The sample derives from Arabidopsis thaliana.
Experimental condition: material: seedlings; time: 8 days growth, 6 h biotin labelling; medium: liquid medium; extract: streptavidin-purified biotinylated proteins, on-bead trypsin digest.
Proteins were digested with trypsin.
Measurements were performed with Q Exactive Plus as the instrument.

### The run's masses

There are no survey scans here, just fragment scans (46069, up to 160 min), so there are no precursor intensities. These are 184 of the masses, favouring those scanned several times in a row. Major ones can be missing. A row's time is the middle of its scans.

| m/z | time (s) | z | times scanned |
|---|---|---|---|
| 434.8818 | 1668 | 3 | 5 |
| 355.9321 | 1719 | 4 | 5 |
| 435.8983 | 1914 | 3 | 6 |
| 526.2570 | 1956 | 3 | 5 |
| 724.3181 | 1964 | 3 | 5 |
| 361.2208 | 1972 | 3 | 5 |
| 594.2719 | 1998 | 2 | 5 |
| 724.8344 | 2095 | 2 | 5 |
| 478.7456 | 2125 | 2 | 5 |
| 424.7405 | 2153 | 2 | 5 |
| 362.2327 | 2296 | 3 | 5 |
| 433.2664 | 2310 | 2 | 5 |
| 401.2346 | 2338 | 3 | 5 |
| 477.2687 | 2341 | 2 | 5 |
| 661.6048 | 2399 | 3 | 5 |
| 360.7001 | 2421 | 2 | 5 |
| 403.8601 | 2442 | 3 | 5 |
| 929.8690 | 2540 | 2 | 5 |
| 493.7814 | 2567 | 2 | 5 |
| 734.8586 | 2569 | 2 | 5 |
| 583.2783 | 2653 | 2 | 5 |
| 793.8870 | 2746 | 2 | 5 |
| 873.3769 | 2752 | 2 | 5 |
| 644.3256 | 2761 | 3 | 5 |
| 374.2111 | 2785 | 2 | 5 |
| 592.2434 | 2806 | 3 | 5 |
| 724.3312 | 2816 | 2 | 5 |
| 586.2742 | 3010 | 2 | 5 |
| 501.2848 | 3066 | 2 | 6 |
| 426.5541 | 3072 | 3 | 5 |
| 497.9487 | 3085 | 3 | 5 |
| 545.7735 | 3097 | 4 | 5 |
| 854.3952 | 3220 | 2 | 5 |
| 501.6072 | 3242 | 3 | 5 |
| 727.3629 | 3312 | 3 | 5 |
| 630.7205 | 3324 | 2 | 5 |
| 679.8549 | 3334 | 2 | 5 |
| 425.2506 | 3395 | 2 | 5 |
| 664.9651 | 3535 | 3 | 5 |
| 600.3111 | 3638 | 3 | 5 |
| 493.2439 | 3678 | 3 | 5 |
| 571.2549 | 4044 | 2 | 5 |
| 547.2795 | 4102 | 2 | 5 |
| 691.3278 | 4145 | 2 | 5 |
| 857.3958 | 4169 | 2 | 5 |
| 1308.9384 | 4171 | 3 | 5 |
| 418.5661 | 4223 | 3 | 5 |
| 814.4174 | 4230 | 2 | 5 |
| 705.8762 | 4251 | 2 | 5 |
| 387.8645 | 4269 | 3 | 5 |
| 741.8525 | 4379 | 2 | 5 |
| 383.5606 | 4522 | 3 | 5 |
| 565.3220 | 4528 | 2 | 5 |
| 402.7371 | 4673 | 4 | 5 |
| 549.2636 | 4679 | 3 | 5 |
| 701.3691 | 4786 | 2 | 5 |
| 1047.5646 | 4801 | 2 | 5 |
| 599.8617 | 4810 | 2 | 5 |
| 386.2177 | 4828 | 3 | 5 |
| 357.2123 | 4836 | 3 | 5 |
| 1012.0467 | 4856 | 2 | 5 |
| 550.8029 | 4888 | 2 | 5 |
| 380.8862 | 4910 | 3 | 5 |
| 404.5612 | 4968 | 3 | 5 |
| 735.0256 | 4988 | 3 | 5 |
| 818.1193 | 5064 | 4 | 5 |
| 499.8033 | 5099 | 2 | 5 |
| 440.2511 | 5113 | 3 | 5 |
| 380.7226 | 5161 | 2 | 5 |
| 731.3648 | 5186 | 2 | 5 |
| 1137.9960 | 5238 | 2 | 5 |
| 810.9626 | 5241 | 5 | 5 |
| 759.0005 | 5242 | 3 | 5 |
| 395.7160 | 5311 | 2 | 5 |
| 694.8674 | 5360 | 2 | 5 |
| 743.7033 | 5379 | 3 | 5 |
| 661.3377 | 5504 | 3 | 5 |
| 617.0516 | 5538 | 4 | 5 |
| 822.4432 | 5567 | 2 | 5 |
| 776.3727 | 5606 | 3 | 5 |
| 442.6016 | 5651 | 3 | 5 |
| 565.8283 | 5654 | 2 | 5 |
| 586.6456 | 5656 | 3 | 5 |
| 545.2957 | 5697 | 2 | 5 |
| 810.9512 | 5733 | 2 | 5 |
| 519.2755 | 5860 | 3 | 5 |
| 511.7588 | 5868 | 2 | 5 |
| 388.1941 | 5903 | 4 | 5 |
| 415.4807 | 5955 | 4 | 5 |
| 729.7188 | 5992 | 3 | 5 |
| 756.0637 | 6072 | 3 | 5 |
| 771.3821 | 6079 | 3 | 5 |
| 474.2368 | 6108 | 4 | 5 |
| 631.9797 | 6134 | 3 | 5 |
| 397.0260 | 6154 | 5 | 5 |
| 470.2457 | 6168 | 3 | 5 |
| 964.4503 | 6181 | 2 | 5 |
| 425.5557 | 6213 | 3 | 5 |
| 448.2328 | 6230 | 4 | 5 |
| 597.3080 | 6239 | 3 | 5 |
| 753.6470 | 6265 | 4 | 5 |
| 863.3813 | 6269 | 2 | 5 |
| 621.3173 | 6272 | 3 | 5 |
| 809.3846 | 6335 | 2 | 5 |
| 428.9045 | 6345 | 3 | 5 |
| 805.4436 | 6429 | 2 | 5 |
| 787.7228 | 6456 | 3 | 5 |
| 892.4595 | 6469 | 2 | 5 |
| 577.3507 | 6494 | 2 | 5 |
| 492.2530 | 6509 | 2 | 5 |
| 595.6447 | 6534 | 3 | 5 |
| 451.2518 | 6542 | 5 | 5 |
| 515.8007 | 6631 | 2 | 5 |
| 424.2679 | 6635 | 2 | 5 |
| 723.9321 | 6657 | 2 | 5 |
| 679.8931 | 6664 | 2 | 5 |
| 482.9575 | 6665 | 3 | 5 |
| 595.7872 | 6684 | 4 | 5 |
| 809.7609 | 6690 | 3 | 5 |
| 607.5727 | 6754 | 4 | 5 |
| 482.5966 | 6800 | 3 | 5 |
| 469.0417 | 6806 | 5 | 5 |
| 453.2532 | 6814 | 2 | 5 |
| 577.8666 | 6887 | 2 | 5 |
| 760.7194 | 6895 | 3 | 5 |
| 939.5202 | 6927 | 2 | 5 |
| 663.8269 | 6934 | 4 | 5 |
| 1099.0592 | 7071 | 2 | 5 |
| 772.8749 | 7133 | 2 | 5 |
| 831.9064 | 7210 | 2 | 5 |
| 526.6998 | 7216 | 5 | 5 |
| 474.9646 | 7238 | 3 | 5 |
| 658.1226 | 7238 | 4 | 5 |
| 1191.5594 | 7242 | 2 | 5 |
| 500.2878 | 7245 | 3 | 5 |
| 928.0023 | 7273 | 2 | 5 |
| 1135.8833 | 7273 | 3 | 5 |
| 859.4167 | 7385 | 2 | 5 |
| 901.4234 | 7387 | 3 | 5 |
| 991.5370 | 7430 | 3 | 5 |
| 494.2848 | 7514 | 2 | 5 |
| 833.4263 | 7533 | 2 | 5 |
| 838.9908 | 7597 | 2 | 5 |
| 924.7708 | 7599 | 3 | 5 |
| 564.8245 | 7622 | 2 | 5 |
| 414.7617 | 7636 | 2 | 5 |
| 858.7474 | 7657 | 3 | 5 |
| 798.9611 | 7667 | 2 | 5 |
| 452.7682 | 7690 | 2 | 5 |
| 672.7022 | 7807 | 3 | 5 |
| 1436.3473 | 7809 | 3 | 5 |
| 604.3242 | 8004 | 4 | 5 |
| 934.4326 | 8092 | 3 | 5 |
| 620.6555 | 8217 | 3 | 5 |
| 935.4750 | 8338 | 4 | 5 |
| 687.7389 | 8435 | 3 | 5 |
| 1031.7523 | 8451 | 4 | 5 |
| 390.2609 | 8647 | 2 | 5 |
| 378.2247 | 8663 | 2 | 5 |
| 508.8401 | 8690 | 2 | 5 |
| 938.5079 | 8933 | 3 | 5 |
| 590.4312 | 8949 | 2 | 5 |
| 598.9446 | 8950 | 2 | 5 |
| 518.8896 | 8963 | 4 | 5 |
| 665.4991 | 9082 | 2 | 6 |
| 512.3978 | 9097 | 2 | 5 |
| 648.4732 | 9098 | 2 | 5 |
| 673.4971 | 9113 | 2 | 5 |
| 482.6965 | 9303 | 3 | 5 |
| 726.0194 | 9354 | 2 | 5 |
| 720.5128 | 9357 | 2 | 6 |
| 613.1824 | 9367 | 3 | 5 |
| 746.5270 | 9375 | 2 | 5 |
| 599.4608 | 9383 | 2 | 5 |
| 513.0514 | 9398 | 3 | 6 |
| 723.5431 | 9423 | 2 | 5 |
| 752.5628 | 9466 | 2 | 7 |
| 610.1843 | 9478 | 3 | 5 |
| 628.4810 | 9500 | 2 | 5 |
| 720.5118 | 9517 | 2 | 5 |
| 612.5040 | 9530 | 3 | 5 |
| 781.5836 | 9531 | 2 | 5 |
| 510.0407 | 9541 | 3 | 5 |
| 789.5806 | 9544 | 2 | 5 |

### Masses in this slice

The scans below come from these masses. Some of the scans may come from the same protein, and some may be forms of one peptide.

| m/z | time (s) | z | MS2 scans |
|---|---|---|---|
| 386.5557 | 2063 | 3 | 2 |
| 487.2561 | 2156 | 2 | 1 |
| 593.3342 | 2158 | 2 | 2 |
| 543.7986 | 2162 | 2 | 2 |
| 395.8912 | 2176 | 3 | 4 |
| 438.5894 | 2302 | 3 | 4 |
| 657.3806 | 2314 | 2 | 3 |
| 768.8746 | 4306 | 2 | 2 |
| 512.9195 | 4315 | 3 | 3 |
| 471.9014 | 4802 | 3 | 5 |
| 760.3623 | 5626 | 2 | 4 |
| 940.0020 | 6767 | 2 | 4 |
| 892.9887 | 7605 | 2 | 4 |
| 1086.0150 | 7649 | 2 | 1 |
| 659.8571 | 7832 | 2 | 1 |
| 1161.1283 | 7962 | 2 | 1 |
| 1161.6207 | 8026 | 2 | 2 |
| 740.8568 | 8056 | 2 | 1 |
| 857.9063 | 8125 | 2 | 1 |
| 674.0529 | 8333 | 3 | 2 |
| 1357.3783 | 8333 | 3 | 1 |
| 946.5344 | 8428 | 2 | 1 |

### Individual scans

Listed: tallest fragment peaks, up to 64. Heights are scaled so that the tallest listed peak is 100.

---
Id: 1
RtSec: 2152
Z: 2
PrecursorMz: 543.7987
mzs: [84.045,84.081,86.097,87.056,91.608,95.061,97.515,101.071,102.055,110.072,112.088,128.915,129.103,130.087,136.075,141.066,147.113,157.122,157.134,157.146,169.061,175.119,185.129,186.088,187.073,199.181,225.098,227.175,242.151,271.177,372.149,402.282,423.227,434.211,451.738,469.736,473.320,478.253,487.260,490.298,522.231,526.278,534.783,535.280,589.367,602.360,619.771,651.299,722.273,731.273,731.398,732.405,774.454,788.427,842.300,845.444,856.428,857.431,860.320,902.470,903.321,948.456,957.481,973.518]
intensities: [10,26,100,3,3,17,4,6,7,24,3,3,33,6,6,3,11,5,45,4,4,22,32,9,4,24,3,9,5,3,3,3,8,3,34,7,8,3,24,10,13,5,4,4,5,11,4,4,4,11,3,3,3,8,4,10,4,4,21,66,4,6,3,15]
Top hit: LAGGGEEAVKR (prob. 0.99)
Source protein: Methylcrotonoyl-CoA carboxylase beta chain, mitochondrial (MCCB, Q9LDD8)
Fragment assignments: immonium E-H2O 84.045, immonium K-NH3 84.081, immonium L/I 86.097, immonium E 102.055, immonium R-NH3 112.088, a2 157.134, int(GE-H2O) 169.061, y1 175.119, b2 185.129, int(AGG) 186.088, int(GE) 187.073, b3 242.151, y3 402.282, y8++ 423.227, y9++ 451.738, y4 473.320, y10-H2O++ 478.253, y10++ 487.260, prec-NH3++ 535.280, y5 602.360, y6 731.398, y7 788.427, y8 845.444, y9 902.470

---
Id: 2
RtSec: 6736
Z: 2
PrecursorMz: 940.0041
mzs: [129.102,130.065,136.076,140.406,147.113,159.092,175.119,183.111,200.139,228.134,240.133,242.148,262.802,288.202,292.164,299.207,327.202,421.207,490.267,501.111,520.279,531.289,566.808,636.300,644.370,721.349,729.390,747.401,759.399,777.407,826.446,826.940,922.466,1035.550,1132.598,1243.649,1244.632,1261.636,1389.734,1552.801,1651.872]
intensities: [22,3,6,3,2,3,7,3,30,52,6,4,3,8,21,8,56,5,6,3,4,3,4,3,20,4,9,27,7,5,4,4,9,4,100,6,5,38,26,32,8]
Top hit: NLVYKEPLYDINELR (prob. 0.99)
Source protein: Methylcrotonoyl-CoA carboxylase beta chain, mitochondrial (MCCB, Q9LDD8)
Fragment assignments: immonium Y 136.076, y1 175.119, a2 200.139, b2 228.134, y2 288.202, int(YK) 292.164, a3 299.207, b3 327.202, int(YKE) 421.207, b4 490.267, int(VYKE) 520.279, y4 531.289, y9++ 566.808, y5 644.370, b6-H2O 729.390, b6 747.401, y6 759.399, y13++ 826.446, y13++ iso1 826.940, y7 922.466, y8 1035.550, y9 1132.598, y10-H2O 1243.649, y10-NH3 1244.632, y10 1261.636, y11 1389.734, y12 1552.801, y13 1651.872

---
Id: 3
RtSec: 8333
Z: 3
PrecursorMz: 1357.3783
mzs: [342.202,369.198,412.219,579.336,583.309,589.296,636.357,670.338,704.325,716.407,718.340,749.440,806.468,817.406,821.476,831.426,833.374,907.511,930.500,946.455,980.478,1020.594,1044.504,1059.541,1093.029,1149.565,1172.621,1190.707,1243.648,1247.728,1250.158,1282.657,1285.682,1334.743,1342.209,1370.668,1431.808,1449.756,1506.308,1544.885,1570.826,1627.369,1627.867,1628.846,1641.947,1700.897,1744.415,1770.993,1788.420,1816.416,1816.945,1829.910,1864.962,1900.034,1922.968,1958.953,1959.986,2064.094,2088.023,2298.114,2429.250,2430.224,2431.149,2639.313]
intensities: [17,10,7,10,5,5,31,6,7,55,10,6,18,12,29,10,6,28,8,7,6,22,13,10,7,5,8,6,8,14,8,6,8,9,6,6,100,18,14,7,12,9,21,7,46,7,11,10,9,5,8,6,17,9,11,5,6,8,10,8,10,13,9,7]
Top hit: LLDPGSSFLELSQLAGHELYEEPLPSGGIITGIGPIHGR (prob. 0.99)
Source protein: Methylcrotonoyl-CoA carboxylase beta chain, mitochondrial (MCCB, Q9LDD8)
Fragment assignments: b3 342.202, y3 369.198, int(PSGGI) 412.219, y5 579.336, b6 583.309, int(PGSSFL) 589.296, y6 636.357, b7 670.338, y15++ 716.407, y7 749.440, y8 806.468, b8 817.406, y17++ 821.476, y9 907.511, b9 930.500, y10 1020.594, b10 1059.541, b11 1172.621, y12 1190.707, y36+++ 1243.648, y13 1247.728, y24++ 1250.158, y25++ 1285.682, y14 1334.743, y26++ 1342.209, b13-NH3 1370.668, y15 1431.808, y28++ 1449.756, y29++ 1506.308, y16 1544.885, y30++ 1570.826, y31++ 1627.369, y31++ iso1 1627.867, b16 1628.846, y17 1641.947, y32++ 1700.897, y33++ 1744.415, y18 1770.993, y35++ 1816.416, y36++ 1864.962, y19 1900.034, b24 2639.313

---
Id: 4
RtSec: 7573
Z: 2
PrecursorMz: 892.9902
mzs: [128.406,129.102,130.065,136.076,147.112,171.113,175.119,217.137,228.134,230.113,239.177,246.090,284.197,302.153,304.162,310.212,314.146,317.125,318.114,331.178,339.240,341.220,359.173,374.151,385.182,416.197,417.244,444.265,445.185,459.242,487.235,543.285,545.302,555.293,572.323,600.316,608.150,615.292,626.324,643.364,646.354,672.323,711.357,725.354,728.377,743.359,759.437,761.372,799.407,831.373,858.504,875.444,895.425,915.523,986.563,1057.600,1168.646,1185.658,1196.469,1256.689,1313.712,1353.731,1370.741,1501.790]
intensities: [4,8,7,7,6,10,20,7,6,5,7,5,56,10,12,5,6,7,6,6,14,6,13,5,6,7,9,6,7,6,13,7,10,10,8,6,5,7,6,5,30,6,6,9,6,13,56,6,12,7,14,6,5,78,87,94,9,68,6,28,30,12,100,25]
Top hit: IGIMGGAQAAGVLTQIER (prob. 0.99)
Source protein: Methylcrotonoyl-CoA carboxylase beta chain, mitochondrial (MCCB, Q9LDD8)
Fragment assignments: b2 171.113, y1 175.119, int(AGV) 228.134, int(TQ) 230.113, int(MGG) 246.090, b3 284.197, int(GIM) 302.153, y2 304.162, int(GGAQ) 314.146, int(MGGA) 317.125, int(AGVL) 341.220, int(GIMG) 359.173, y3 417.244, y4 545.302, a7 572.323, b7 600.316, y5 646.354, b8-NH3 711.357, b8 728.377, y6 759.437, b9 799.407, y7 858.504, y8 915.523, y9 986.563, y10 1057.600, y11-NH3 1168.646, y11 1185.658, y12 1256.689, y13 1313.712, y14 1370.741, y15 1501.790

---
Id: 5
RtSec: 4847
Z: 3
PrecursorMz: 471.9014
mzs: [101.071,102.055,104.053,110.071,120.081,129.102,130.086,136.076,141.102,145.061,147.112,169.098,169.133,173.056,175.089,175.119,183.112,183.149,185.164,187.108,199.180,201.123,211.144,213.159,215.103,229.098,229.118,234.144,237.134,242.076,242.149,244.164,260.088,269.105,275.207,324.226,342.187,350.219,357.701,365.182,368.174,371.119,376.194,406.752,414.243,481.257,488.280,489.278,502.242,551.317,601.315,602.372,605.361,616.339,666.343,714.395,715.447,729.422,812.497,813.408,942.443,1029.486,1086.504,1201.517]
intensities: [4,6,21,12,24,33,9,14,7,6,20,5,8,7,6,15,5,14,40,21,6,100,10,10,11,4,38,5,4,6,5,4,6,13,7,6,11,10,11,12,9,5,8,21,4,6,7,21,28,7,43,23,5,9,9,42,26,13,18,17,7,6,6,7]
Top hit: IVDGSEFDEFKK (prob. 0.99)
Source protein: Methylcrotonoyl-CoA carboxylase beta chain, mitochondrial (MCCB, Q9LDD8)
Fragment assignments: immonium E 102.055, immonium F 120.081, y1-H2O 129.102, y1-NH3 130.086, y1 147.112, a2 185.164, b2 213.159, y2 275.207, y4 551.317, y5 666.343, y6 813.408, y7 942.443, y8 1029.486, y9 1086.504

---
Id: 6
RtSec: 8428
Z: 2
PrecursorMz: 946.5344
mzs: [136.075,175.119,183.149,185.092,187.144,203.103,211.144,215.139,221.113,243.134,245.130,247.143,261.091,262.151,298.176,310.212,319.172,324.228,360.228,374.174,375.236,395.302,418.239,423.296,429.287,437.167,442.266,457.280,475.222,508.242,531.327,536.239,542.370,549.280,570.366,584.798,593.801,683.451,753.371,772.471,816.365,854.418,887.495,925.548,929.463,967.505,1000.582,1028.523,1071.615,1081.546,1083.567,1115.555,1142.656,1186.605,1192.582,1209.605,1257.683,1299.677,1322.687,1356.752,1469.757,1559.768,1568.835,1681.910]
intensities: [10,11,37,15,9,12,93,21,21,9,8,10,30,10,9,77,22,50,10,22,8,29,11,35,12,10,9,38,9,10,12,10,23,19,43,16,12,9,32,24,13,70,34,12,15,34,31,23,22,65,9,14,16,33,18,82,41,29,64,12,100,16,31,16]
Top hit: IPLVFLQNITGFMVGSR (prob. 0.90)
Source protein: Methylcrotonoyl-CoA carboxylase beta chain, mitochondrial (MCCB, Q9LDD8)
Fragment assignments: y1 175.119, a2 183.149, int(IT-CO) 187.144, b2 211.144, int(IT) 215.139, int(VF) 247.143, y2 262.151, int(PLV) 310.212, y3 319.172, b3 324.228, int(LVF) 360.228, a4 395.302, y4 418.239, b4 423.296, int(PLVF) 457.280, a5 542.370, y5 549.280, b5 570.366, b6 683.451, y7 753.371, y8 854.418, b8 925.548, y9 967.505, y10 1081.546, y11-NH3 1192.582, y11 1209.605, y12 1322.687, y13 1469.757, y14 1568.835, y15 1681.910

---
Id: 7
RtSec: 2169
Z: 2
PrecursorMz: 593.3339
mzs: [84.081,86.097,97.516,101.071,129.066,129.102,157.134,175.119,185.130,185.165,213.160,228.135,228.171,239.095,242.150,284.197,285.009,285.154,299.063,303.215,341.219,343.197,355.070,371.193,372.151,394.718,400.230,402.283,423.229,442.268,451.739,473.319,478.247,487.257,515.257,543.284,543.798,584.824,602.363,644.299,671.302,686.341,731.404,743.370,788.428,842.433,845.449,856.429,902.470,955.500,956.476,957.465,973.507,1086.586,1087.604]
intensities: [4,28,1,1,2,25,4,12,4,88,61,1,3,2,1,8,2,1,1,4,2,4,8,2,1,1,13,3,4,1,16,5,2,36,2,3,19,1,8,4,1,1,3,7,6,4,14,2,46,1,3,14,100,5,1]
Against scan 1, this peptide measures about 99.07 Da heavier. Shared peaks include that scan's y5, y6, y7, y8, y8++, y9, y9++ and y10++. Moved by the same mass: that scan's b2 to 284.197 (b3 here), b3 to 341.219 (b4 here).
Top hit: VLAGGGEEAVKR (prob. 0.99)
Source protein: Methylcrotonoyl-CoA carboxylase beta chain, mitochondrial (MCCB, Q9LDD8)
Fragment assignments: immonium K-NH3 84.081, immonium L/I 86.097, int(AG-CO) 101.071, int(AG) 129.066, int(LA-CO) 157.134, y1 175.119, int(LA) 185.130, a2 185.165, b2 213.160, int(VK) 228.171, int(LAG) 242.150, b3 284.197, y2 303.215, b4 341.219, y7++ 394.718, y3 402.283, y8++ 423.229, y9++ 451.739, y4 473.319, y10-H2O++ 478.247, y10++ 487.257, y11++ 543.798, prec-NH3++ 584.824, y5 602.363, y6 731.404, y7 788.428, y8 845.449, y9 902.470, y10-H2O 955.500, y10-NH3 956.476, y10 973.507, y11 1086.586

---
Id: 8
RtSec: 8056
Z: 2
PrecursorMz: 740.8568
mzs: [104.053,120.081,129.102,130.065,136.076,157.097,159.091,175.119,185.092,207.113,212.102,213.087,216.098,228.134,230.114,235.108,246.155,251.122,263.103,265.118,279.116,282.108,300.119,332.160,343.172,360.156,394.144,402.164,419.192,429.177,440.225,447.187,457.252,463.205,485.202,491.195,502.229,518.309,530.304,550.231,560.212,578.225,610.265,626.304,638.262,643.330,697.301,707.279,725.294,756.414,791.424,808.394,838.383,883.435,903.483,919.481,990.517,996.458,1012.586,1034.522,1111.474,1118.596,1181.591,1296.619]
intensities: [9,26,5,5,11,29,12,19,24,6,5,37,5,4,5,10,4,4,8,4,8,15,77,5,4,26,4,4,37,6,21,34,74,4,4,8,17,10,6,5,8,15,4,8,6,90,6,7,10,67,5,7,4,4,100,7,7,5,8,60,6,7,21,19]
Top hit: SPDFMFIWPNAR (prob. 0.99)
Source protein: Methylcrotonoyl-CoA carboxylase beta chain, mitochondrial (MCCB, Q9LDD8)
Fragment assignments: immonium M 104.053, immonium F 120.081, a2 157.097, immonium W 159.091, y1 175.119, b2 185.092, int(PN) 212.102, int(PD) 213.087, int(DF-CO) 235.108, y2 246.155, int(FM-CO) 251.122, int(DF) 263.103, int(FM) 279.116, b3-H2O 282.108, b3 300.119, y3-NH3 343.172, int(PDF) 360.156, int(DFM) 394.144, a4 419.192, b4-H2O 429.177, y4-NH3 440.225, b4 447.187, y4 457.252, int(PDFM) 491.195, a5 550.231, b5-H2O 560.212, b5 578.225, y5-NH3 626.304, int(PDFMF) 638.262, y5 643.330, a6 697.301, b6-H2O 707.279, b6 725.294, y6 756.414, b7 838.383, y7 903.483, y8 1034.522, y9 1181.591, y10 1296.619

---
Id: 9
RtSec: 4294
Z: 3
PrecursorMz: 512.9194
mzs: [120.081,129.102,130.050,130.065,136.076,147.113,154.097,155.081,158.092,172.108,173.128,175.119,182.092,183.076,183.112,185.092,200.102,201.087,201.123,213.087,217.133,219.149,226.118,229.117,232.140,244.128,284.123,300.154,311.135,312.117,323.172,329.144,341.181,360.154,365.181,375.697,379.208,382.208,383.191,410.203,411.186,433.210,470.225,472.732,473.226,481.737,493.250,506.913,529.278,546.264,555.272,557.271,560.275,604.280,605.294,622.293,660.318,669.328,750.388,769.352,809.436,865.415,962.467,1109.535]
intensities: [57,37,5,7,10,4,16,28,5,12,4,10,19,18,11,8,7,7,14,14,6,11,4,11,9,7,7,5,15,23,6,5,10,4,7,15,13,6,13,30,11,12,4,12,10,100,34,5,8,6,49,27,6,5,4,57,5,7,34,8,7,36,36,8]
Top hit: QAEVFPDKENFGR (prob. 0.99)
Source protein: Methylcrotonoyl-CoA carboxylase beta chain, mitochondrial (MCCB, Q9LDD8)
Fragment assignments: immonium F 120.081, y1-NH3 158.092, a2 172.108, y1 175.119, b2-H2O 182.092, b2-NH3 183.076, int(PD-CO) 185.092, b2 200.102, int(AE) 201.087, int(EV-CO) 201.123, int(PD) 213.087, int(EV) 229.117, y2 232.140, int(DK) 244.128, int(AEV) 300.154, b3-H2O 311.135, b3-NH3 312.117, b3 329.144, int(PDK) 341.181, int(FPD) 360.154, y6++ 375.697, y3 379.208, b4-H2O 410.203, b4-NH3 411.186, y7++ 433.210, int(PDKE) 470.225, y8-H2O++ 472.732, y8-NH3++ 473.226, y8++ 481.737, y4 493.250, prec-H2O+++ 506.913, y9-H2O++ 546.264, y9++ 555.272, b5-H2O 557.271, y5-H2O 604.280, y5 622.293, y11-H2O++ 660.318, y11++ 669.328, y6 750.388, b7-H2O 769.352, y7 865.415, y8 962.467, y9 1109.535

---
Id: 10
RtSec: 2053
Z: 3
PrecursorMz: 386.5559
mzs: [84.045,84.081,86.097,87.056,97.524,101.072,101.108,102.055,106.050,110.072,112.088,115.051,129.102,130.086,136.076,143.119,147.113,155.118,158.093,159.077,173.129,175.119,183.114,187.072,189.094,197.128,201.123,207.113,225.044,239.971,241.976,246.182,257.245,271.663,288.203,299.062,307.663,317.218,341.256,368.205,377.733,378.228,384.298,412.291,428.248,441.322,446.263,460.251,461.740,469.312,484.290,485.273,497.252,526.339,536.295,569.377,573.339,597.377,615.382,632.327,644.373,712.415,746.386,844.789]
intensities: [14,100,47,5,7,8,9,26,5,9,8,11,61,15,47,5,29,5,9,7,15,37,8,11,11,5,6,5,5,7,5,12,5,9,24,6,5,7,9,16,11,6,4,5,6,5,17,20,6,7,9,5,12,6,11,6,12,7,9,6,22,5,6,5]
Top hit: KVLAGGGEEAVK (prob. 0.99)
Source protein: Methylcrotonoyl-CoA carboxylase beta chain, mitochondrial (MCCB, Q9LDD8)
Fragment assignments: immonium E-H2O 84.045, immonium K-NH3 84.081, immonium L/I 86.097, a1 101.108, immonium E 102.055, y1-H2O 129.102, y1-NH3 130.086, y1 147.113, y2 246.182, y6-H2O++ 307.663, y3 317.218, b3 341.256, a4 384.298, b4 412.291, y4-H2O 428.248, a5 441.322, y4 446.263, b5 469.312, b6 526.339, y6 632.327

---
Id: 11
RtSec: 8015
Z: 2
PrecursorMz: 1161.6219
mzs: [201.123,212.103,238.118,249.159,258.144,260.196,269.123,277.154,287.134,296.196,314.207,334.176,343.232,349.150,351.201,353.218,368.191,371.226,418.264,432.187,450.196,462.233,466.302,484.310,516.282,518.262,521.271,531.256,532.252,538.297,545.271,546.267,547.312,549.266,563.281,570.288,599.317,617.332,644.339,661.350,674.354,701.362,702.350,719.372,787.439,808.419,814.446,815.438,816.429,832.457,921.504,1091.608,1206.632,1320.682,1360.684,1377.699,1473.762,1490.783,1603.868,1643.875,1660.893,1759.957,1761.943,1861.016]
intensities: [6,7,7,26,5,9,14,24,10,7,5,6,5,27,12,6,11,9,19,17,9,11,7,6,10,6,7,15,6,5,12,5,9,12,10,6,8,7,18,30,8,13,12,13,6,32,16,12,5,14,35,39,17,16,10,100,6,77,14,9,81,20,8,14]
Top hit: IYGQTVGIIGNN(deam)GILFNESALK (prob. 0.99)
Source protein: Methylcrotonoyl-CoA carboxylase beta chain, mitochondrial (MCCB, Q9LDD8)
Fragment assignments: int(TV) 201.123, a2 249.159, int(TVG) 258.144, y2 260.196, int(GQT-H2O) 269.123, b2 277.154, int(GQT) 287.134, y3-NH3 314.207, b3 334.176, int(YGQ) 349.150, int(TVGI) 371.226, y4 418.264, int(YGQT) 450.196, b4 462.233, b5-H2O 545.271, y5 547.312, b5 563.281, b6-H2O 644.339, y6 661.350, b7-H2O 701.362, b7-NH3 702.350, b7 719.372, y7 808.419, b8-H2O 814.446, b8 832.457, y8 921.504, y10 1091.608, y11 1206.632, y12 1320.682, y13-NH3 1360.684, y13 1377.699, y14-NH3 1473.762, y14 1490.783, y15 1603.868, b16-H2O 1643.875, y16 1660.893, y17 1759.957, y18 1861.016

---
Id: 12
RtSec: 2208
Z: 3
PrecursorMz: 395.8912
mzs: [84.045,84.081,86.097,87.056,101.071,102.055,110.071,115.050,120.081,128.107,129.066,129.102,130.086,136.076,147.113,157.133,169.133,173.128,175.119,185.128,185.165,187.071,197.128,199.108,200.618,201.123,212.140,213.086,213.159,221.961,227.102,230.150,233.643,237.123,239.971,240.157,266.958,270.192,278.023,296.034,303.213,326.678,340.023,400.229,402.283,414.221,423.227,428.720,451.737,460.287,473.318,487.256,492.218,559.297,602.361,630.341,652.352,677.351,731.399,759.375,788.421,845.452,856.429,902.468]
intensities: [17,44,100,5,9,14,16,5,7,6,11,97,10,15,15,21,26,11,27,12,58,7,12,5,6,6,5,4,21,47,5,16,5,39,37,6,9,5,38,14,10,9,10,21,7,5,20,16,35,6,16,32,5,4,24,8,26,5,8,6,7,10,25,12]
The same neutral mass as scan 7, at another charge. Recurring here: scan 7's y5, y6, y7, y8, y8++, y9, y9++ and y10++.
Top hit: VLAGGGEEAVKR (prob. 0.99)
Source protein: Methylcrotonoyl-CoA carboxylase beta chain, mitochondrial (MCCB, Q9LDD8)
Fragment assignments: immonium E-H2O 84.045, immonium K-NH3 84.081, immonium L/I 86.097, immonium E 102.055, y1 175.119, a2 185.165, b2 213.159, y2 303.213, y3 402.283, y8-H2O++ 414.221, y8++ 423.227, y9++ 451.737, y4 473.318, y10++ 487.256, y5 602.361, y6 731.399, y7 788.421, y8 845.452, y9 902.468

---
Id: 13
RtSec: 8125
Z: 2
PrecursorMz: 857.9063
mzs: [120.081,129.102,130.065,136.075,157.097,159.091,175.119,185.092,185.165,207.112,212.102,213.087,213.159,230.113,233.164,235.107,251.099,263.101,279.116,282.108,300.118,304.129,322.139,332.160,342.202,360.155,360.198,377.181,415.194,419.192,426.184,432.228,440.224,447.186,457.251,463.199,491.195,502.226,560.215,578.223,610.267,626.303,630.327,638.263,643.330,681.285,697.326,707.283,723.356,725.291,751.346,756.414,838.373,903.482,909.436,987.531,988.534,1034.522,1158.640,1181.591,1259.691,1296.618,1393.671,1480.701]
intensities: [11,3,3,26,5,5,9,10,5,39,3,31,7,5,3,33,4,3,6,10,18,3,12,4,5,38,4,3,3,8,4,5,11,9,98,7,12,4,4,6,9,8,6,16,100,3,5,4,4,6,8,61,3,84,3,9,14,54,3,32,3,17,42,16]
Relative to scan 8, the neutral mass is about 234.10 Da heavier. Recurring here: that scan's y1, y4, y5, y6, y7, y8, y9 and y10. Shifted by that mass: that scan's b2 to 419.192 (b4 here), b4 to 681.285 (b6 here).
Top hit: AYSPDFMFIWPNAR (prob. 0.99)
Source protein: Methylcrotonoyl-CoA carboxylase beta chain, mitochondrial (MCCB, Q9LDD8)
Fragment assignments: immonium F 120.081, immonium Y 136.075, int(SP-CO) 157.097, immonium W 159.091, y1 175.119, int(SP) 185.092, a2 207.112, int(PN) 212.102, int(PD) 213.087, b2 235.107, int(DF) 263.101, int(FM) 279.116, int(SPD-H2O) 282.108, int(SPD) 300.118, b3-H2O 304.129, b3 322.139, int(PDF) 360.155, y3 360.198, b4 419.192, int(FMF) 426.184, y4-NH3 440.224, int(SPDF) 447.186, y4 457.251, int(PDFM) 491.195, y5-NH3 626.303, int(PDFMF) 638.263, y5 643.330, b6 681.285, int(PDFMFI) 751.346, y6 756.414, y7 903.482, y8 1034.522, y9 1181.591, y10 1296.618, y11 1393.671, y12 1480.701

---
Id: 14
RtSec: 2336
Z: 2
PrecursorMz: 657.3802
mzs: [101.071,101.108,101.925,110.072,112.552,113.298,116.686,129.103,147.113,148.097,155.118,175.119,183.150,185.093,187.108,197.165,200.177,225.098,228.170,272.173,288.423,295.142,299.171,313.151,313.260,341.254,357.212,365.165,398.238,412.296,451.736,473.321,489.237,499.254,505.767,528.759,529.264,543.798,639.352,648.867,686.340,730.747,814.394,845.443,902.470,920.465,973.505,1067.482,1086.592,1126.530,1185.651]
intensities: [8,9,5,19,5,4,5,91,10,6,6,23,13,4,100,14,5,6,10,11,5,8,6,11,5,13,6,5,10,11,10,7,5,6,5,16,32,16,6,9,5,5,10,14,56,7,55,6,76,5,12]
Compared with scan 7, this peptide measures about 128.09 Da heavier. Shared peaks include that scan's y1, y4, y8, y9, y9++, y10, y11 and y11++. Moved by the same mass: scan 7's b2 to 341.254 (b3 here), b3 to 412.296 (b4 here).
Top hit: KVLAGGGEEAVKR (prob. 0.99)
Source protein: Methylcrotonoyl-CoA carboxylase beta chain, mitochondrial (MCCB, Q9LDD8)
Fragment assignments: a1 101.108, y1 175.119, a2 200.177, b2 228.170, int(LAGG) 299.171, a3 313.260, b3 341.254, b4 412.296, y9++ 451.736, y4 473.321, y11++ 543.798, prec-NH3++ 648.867, y8 845.443, y9 902.470, y10 973.505, y11 1086.592, y12 1185.651

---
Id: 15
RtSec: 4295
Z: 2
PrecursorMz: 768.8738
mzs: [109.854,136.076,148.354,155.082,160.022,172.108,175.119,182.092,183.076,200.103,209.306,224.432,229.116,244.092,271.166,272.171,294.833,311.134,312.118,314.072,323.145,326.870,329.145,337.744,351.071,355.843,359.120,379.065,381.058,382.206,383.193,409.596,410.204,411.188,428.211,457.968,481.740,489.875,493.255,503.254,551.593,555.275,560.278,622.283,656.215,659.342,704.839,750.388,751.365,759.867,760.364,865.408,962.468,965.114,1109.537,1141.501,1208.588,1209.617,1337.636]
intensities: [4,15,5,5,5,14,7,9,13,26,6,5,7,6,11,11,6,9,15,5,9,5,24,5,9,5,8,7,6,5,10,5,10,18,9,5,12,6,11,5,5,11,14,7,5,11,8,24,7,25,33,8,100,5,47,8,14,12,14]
The same neutral mass as scan 9, in a different charge state and at about the same time. Shared peaks include scan 9's y4, y5, y6, y7, y8, y8++, y9 and y9++.
Top hit: QAEVFPDKENFGR (prob. 0.99)
Source protein: Methylcrotonoyl-CoA carboxylase beta chain, mitochondrial (MCCB, Q9LDD8)
Fragment assignments: a2 172.108, y1 175.119, b2-H2O 182.092, b2-NH3 183.076, b2 200.103, int(EV) 229.116, int(EN) 244.092, b3-H2O 311.134, b3-NH3 312.118, b3 329.145, b4-H2O 410.204, b4-NH3 411.188, b4 428.211, y8++ 481.740, y4 493.255, y9++ 555.275, y5 622.283, y12++ 704.839, y6 750.388, prec-H2O++ 759.867, prec-NH3++ 760.364, y7 865.408, y8 962.468, y9 1109.537, b10-NH3 1141.501, y10 1208.588, y11 1337.636

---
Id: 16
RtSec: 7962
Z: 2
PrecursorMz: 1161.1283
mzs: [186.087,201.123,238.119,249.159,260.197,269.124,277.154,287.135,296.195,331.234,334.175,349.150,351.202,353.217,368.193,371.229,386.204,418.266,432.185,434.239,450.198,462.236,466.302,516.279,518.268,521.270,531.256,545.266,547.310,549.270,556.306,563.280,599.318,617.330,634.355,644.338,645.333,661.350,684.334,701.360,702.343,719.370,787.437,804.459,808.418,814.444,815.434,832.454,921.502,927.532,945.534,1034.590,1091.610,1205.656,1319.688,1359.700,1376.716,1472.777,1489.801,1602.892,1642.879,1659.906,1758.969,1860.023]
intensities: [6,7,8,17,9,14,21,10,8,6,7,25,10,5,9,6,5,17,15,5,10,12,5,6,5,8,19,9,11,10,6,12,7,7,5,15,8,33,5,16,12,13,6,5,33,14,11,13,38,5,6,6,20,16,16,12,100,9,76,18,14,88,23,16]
Relative to scan 11, this peptide measures about 0.99 Da lighter. The peaks in common include scan 11's b8, y2, y4, y5, y6, y7, y8 and y10. Shifted by that mass: that scan's y11 to 1205.656, y12 to 1319.688, y13 to 1376.716, y14 to 1489.801, y15 to 1602.892.
Top hit: IYGQTVGIIGNNGILFNESALK (prob. 0.99)
Source protein: Methylcrotonoyl-CoA carboxylase beta chain, mitochondrial (MCCB, Q9LDD8)
Fragment assignments: int(GQ) 186.087, int(TV) 201.123, a2 249.159, y2 260.197, int(GQT-H2O) 269.124, b2 277.154, int(GQT) 287.135, y3 331.234, b3 334.175, int(YGQ) 349.150, int(TVGI) 371.229, int(GQTV) 386.204, y4 418.266, a4 434.239, int(YGQT) 450.198, b4 462.236, b5-H2O 545.266, y5 547.310, b5 563.280, b6-H2O 644.338, b6-NH3 645.333, y6 661.350, b7-H2O 701.360, b7-NH3 702.343, b7 719.370, a8 804.459, y7 808.418, b8-H2O 814.444, b8-NH3 815.434, b8 832.454, y8 921.502, b9-H2O 927.532, b9 945.534, y9 1034.590, y10 1091.610, y11 1205.656, y12 1319.688, y13-NH3 1359.700, y13 1376.716, y14-NH3 1472.777, y14 1489.801, y15 1602.892, b16-H2O 1642.879, y16 1659.906, y17 1758.969, y18 1860.023

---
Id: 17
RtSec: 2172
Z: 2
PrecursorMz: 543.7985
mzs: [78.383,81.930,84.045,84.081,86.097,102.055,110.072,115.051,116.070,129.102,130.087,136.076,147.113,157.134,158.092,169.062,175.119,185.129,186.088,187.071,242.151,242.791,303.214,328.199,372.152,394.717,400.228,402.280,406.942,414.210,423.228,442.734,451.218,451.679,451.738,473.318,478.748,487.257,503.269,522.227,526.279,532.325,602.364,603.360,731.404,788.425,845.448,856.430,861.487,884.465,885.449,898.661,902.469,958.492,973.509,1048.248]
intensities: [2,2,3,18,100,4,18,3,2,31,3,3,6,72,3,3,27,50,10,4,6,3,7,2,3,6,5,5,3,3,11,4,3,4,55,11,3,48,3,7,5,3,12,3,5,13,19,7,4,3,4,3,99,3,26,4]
The same precursor as scan 1 and at about the same time. The peaks in common include scan 1's y5, y6, y7, y8, y8++, y9, y9++ and y10++.
Top hit: LAGGGEEAVKR (prob. 0.99)
Source protein: Methylcrotonoyl-CoA carboxylase beta chain, mitochondrial (MCCB, Q9LDD8)
Fragment assignments: immonium E-H2O 84.045, immonium K-NH3 84.081, immonium L/I 86.097, immonium E 102.055, int(GG) 115.051, a2 157.134, y1-NH3 158.092, int(GE-H2O) 169.062, y1 175.119, b2 185.129, int(AGG) 186.088, int(GE) 187.071, b3 242.151, y2 303.214, y7++ 394.717, y3 402.280, y8++ 423.228, y9-H2O++ 442.734, y9++ 451.738, y4 473.318, y10-NH3++ 478.748, y10++ 487.257, y5 602.364, y6 731.404, y7 788.425, y8 845.448, y9-H2O 884.465, y9-NH3 885.449, y9 902.469, y10 973.509

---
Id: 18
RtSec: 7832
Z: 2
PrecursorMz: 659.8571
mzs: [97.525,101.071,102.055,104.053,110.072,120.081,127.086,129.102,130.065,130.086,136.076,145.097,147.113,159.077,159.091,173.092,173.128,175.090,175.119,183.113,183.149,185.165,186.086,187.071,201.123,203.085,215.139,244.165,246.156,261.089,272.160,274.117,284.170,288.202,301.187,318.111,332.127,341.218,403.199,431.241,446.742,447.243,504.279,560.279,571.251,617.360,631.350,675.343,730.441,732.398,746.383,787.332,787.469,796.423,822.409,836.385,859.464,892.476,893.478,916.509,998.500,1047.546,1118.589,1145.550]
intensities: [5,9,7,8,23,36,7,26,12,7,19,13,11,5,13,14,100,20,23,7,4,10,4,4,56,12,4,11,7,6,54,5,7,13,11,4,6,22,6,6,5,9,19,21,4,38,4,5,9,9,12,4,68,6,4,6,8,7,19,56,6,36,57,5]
Top hit: SIAMEGILSELR (prob. 0.99)
Source protein: Methylcrotonoyl-CoA carboxylase beta chain, mitochondrial (MCCB, Q9LDD8)
Fragment assignments: immonium E 102.055, immonium M 104.053, int(EG-CO) 159.077, a2 173.128, int(AM-CO) 175.090, y1 175.119, b2-H2O 183.113, int(EG) 187.071, b2 201.123, int(AM) 203.085, a3 244.165, int(ME) 261.089, b3 272.160, y2 288.202, int(MEG) 318.111, int(AME) 332.127, b4 403.199, y4 504.279, b6-H2O 571.251, y5 617.360, y6 730.441, y7 787.469, y8 916.509, y9 1047.546, y10 1118.589

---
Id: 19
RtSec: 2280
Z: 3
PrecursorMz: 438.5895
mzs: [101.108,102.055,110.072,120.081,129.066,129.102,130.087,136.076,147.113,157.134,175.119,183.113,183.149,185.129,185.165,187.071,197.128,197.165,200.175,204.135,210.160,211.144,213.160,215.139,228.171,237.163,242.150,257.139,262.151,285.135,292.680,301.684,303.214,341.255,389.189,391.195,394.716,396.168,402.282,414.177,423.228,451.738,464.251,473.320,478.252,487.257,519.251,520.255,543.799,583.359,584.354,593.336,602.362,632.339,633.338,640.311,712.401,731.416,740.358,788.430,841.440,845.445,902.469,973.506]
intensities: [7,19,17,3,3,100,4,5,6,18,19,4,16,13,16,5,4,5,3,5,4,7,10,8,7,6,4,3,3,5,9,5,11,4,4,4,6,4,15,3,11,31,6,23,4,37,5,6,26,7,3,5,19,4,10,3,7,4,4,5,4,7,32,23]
Same neutral mass as scan 14, in a different charge state. Recurring here: scan 14's b3, y1, y4, y8, y9, y9++, y10 and y11++.
Top hit: KVLAGGGEEAVKR (prob. 0.99)
Source protein: Methylcrotonoyl-CoA carboxylase beta chain, mitochondrial (MCCB, Q9LDD8)
Fragment assignments: a1 101.108, immonium E 102.055, int(AG) 129.066, int(LA-CO) 157.134, y1 175.119, int(LA) 185.129, int(VL-CO) 185.165, int(GE) 187.071, a2 200.175, b2-H2O 210.160, b2-NH3 211.144, int(VL) 213.160, b2 228.171, y4++ 237.163, int(LAG) 242.150, y5-H2O++ 292.680, y5++ 301.684, y2 303.214, b3 341.255, y7++ 394.716, y3 402.282, y8++ 423.228, y9++ 451.738, y4 473.320, y10-H2O++ 478.252, y10++ 487.257, y11++ 543.799, b7 583.359, y5-H2O 584.354, y12++ 593.336, y5 602.362, b8 712.401, y7 788.430, b9 841.440, y8 845.445, y9 902.469, y10 973.506

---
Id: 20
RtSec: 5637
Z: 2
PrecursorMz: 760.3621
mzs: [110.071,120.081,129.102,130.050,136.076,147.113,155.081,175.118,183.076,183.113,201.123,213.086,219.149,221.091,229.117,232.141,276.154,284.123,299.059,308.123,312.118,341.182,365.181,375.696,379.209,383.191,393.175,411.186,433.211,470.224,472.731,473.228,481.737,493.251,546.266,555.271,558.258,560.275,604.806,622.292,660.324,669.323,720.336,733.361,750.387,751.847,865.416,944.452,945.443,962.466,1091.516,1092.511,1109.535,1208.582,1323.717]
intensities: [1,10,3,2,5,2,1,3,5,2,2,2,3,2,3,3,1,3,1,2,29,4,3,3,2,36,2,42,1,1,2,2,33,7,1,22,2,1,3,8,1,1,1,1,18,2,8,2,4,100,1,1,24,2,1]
Against scan 15, the neutral mass is about 17.02 Da lighter. Recurring here: that scan's y4, y5, y6, y7, y8, y8++, y9 and y9++. Moved by the same mass: scan 15's b2 to 183.076, b3 to 312.118, b4 to 411.186.
Top hit: (pyro)-QAEVFPDKENFGR (prob. 0.99)
Source protein: Methylcrotonoyl-CoA carboxylase beta chain, mitochondrial (MCCB, Q9LDD8)
Fragment assignments: immonium F 120.081, a2 155.081, y1 175.118, b2 183.076, int(EV-CO) 201.123, int(PD) 213.086, int(EV) 229.117, y2 232.141, a3 284.123, b3 312.118, int(PDK) 341.182, y6++ 375.696, y3 379.209, a4 383.191, b4-H2O 393.175, b4 411.186, y7++ 433.211, int(PDKE) 470.224, y8-H2O++ 472.731, y8-NH3++ 473.228, y8++ 481.737, y4 493.251, y9-H2O++ 546.266, y9++ 555.271, b5 558.258, y10++ 604.806, y5 622.292, y11-H2O++ 660.324, y11++ 669.323, y6-NH3 733.361, y6 750.387, prec-NH3++ 751.847, y7 865.416, y8-H2O 944.452, y8-NH3 945.443, y8 962.466, y9-H2O 1091.516, y9-NH3 1092.511, y9 1109.535

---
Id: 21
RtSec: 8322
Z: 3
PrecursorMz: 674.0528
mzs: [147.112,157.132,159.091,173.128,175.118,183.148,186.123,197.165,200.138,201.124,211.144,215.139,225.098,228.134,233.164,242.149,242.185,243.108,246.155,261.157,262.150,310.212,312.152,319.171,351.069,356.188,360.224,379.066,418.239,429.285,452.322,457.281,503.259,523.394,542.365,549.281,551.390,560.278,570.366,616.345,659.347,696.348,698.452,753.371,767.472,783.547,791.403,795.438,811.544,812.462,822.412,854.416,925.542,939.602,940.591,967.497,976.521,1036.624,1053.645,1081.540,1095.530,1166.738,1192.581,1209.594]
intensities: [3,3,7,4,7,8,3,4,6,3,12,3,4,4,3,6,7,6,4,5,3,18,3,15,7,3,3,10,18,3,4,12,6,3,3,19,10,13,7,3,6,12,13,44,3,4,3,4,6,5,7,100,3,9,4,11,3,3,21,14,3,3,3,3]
Relative to scan 6, this peptide measures about 128.08 Da heavier. The peaks in common include scan 6's y3, y4, y5, y7, y8, y9, y10 and y11. Shifted by that mass: scan 6's b3 to 452.322 (b4 here), b4 to 551.390 (b5 here), b5 to 698.452 (b6 here), b6 to 811.544 (b7 here), b8 to 1053.645 (b9 here).
Top hit: KIPLVFLQNITGFMVGSR (prob. 0.99)
Source protein: Methylcrotonoyl-CoA carboxylase beta chain, mitochondrial (MCCB, Q9LDD8)
Fragment assignments: y1 175.118, int(IP-CO) 183.148, int(NI-CO) 200.138, int(IP) 211.144, int(IT) 215.139, int(NI) 228.134, int(FL-CO) 233.164, int(LQ) 242.149, b2 242.185, int(QN) 243.108, int(FL) 261.157, y2 262.150, int(PLV) 310.212, y3 319.171, int(LVF) 360.224, y4 418.239, b4 452.322, int(PLVF) 457.281, int(FLQN) 503.259, a5 523.394, y5 549.281, b5 551.390, int(PLVFL) 570.366, y6 696.348, b6 698.452, y7 753.371, a7 783.547, b7 811.544, y8 854.416, b8 939.602, y9 967.497, b9-NH3 1036.624, b9 1053.645, y10 1081.540, b10 1166.738, y11-NH3 1192.581, y11 1209.594

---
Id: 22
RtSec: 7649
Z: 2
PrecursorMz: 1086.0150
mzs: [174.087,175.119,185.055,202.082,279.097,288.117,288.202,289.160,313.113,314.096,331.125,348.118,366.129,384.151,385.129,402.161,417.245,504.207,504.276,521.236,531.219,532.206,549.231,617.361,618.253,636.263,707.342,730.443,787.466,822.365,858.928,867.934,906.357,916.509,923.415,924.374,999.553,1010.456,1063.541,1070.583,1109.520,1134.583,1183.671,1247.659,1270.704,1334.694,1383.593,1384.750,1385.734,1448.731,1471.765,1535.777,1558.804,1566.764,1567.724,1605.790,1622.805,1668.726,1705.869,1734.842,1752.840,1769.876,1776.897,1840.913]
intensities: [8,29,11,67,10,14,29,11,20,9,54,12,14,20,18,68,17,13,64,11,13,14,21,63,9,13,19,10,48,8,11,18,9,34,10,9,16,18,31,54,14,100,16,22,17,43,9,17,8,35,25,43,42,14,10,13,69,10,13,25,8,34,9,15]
Relative to scan 18, the neutral mass is about 852.32 Da heavier. Shared peaks include scan 18's y1, y2, y4, y5, y6, y7 and y8.
Top hit: NSEAFSSNSIAM(ox)EGILSELR (prob. 0.99)
Source protein: Methylcrotonoyl-CoA carboxylase beta chain, mitochondrial (MCCB, Q9LDD8)
Fragment assignments: a2 174.087, y1 175.119, b2-NH3 185.055, b2 202.082, int(SEA) 288.117, y2 288.202, b3-H2O 313.113, b3-NH3 314.096, b3 331.125, b4-H2O 384.151, b4 402.161, y3 417.245, y4 504.276, a5 521.236, b5-H2O 531.219, b5-NH3 532.206, b5 549.231, y5 617.361, b6-H2O 618.253, b6 636.263, y6 730.443, y7 787.466, b9-H2O 906.357, y8 916.509, b9 924.374, y9-CH4SO 999.553, y9 1063.541, y10-CH4SO 1070.583, y10 1134.583, y11-CH4SO 1183.671, y11 1247.659, y12-CH4SO 1270.704, y12 1334.694, y13-CH4SO 1384.750, y13 1448.731, y14-CH4SO 1471.765, y14 1535.777, y15-CH4SO 1558.804, y15-NH3 1605.790, y15 1622.805, y16-CH4SO 1705.869, y16-NH3 1752.840, y16 1769.876, y17 1840.913

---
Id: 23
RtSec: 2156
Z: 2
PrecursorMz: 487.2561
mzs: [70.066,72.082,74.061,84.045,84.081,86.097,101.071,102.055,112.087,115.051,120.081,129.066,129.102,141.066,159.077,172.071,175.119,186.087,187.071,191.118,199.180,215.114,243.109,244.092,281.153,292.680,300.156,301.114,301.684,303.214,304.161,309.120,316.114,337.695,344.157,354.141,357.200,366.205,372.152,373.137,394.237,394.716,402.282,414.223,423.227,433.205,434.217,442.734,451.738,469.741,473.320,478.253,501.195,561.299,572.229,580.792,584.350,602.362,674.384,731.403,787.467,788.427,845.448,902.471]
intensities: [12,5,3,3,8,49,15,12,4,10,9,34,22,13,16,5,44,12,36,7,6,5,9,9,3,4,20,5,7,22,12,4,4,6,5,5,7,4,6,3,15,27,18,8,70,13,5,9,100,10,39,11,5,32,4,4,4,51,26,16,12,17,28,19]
Against scan 17, this peptide measures about 113.08 Da lighter. The peaks in common include scan 17's y5, y6, y7, y7++, y8, y8++, y9 and y9++. Shifted by that mass: scan 17's b3 to 129.066 (b2 here).
Top hit: AGGGEEAVKR (prob. 0.99)
Source protein: Methylcrotonoyl-CoA carboxylase beta chain, mitochondrial (MCCB, Q9LDD8)
Fragment assignments: immonium V 72.082, immonium E-H2O 84.045, immonium K-NH3 84.081, a2 101.071, immonium E 102.055, immonium R-NH3 112.087, int(GG) 115.051, b2 129.066, int(GE-CO) 159.077, int(GGG) 172.071, y1 175.119, b3 186.087, int(GE) 187.071, a4 215.114, b4 243.109, int(GGE) 244.092, y5-H2O++ 292.680, int(EAV) 300.156, int(GGGE) 301.114, y5++ 301.684, y2 303.214, int(GEE) 316.114, a5 344.157, b5-H2O 354.141, y6-H2O++ 357.200, y6++ 366.205, b5 372.152, int(GGEE) 373.137, y7++ 394.716, y3 402.282, y8-H2O++ 414.223, y8++ 423.227, y9-H2O++ 442.734, y9++ 451.738, y4 473.320, prec-H2O++ 478.253, b6 501.195, b7 572.229, y5-H2O 584.350, y5 602.362, y6 731.403, y7 788.427, y8 845.448, y9 902.471

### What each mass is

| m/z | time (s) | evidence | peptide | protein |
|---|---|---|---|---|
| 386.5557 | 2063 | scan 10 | KVLAGGGEEAVK | MCCB |
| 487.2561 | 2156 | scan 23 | AGGGEEAVKR | MCCB |
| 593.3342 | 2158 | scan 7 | VLAGGGEEAVKR | MCCB |
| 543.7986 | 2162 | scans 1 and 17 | LAGGGEEAVKR | MCCB |
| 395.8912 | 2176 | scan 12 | VLAGGGEEAVKR | MCCB |
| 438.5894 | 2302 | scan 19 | KVLAGGGEEAVKR | MCCB |
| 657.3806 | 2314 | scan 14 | KVLAGGGEEAVKR | MCCB |
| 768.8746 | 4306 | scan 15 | QAEVFPDKENFGR | MCCB |
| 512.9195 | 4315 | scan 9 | QAEVFPDKENFGR | MCCB |
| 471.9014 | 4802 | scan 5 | IVDGSEFDEFKK | MCCB |
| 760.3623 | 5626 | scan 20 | (pyro)-QAEVFPDKENFGR | MCCB |
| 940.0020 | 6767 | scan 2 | NLVYKEPLYDINELR | MCCB |
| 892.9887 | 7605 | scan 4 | IGIMGGAQAAGVLTQIER | MCCB |
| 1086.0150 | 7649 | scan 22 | NSEAFSSNSIAM(ox)EGILSELR | MCCB |
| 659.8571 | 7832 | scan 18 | SIAMEGILSELR | MCCB |
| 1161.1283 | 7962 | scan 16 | IYGQTVGIIGNNGILFNESALK | MCCB |
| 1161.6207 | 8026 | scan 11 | IYGQTVGIIGNN(deam)GILFNESALK | MCCB |
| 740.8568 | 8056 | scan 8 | SPDFMFIWPNAR | MCCB |
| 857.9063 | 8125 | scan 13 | AYSPDFMFIWPNAR | MCCB |
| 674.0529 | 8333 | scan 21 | KIPLVFLQNITGFMVGSR | MCCB |
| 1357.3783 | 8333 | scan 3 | LLDPGSSFLELSQLAGHELYEEPLPSGGIITGIGPIHGR | MCCB |
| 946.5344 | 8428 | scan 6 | IPLVFLQNITGFMVGSR | MCCB |

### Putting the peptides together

- Scans 1, 2, 3, 4, 5, 6, 7, 8, 9, 10, 11, 12, 13, 14, 15, 16, 17, 18, 19, 20, 21, 22 and 23: 17 peptides of Methylcrotonoyl-CoA carboxylase beta chain, mitochondrial (MCCB, Q9LDD8). These scans cover residues 57-76, 81-93, 109-147, 199-211, 328-342, 362-373, 386-407, 419-436 and 480-511 of its 587 residues.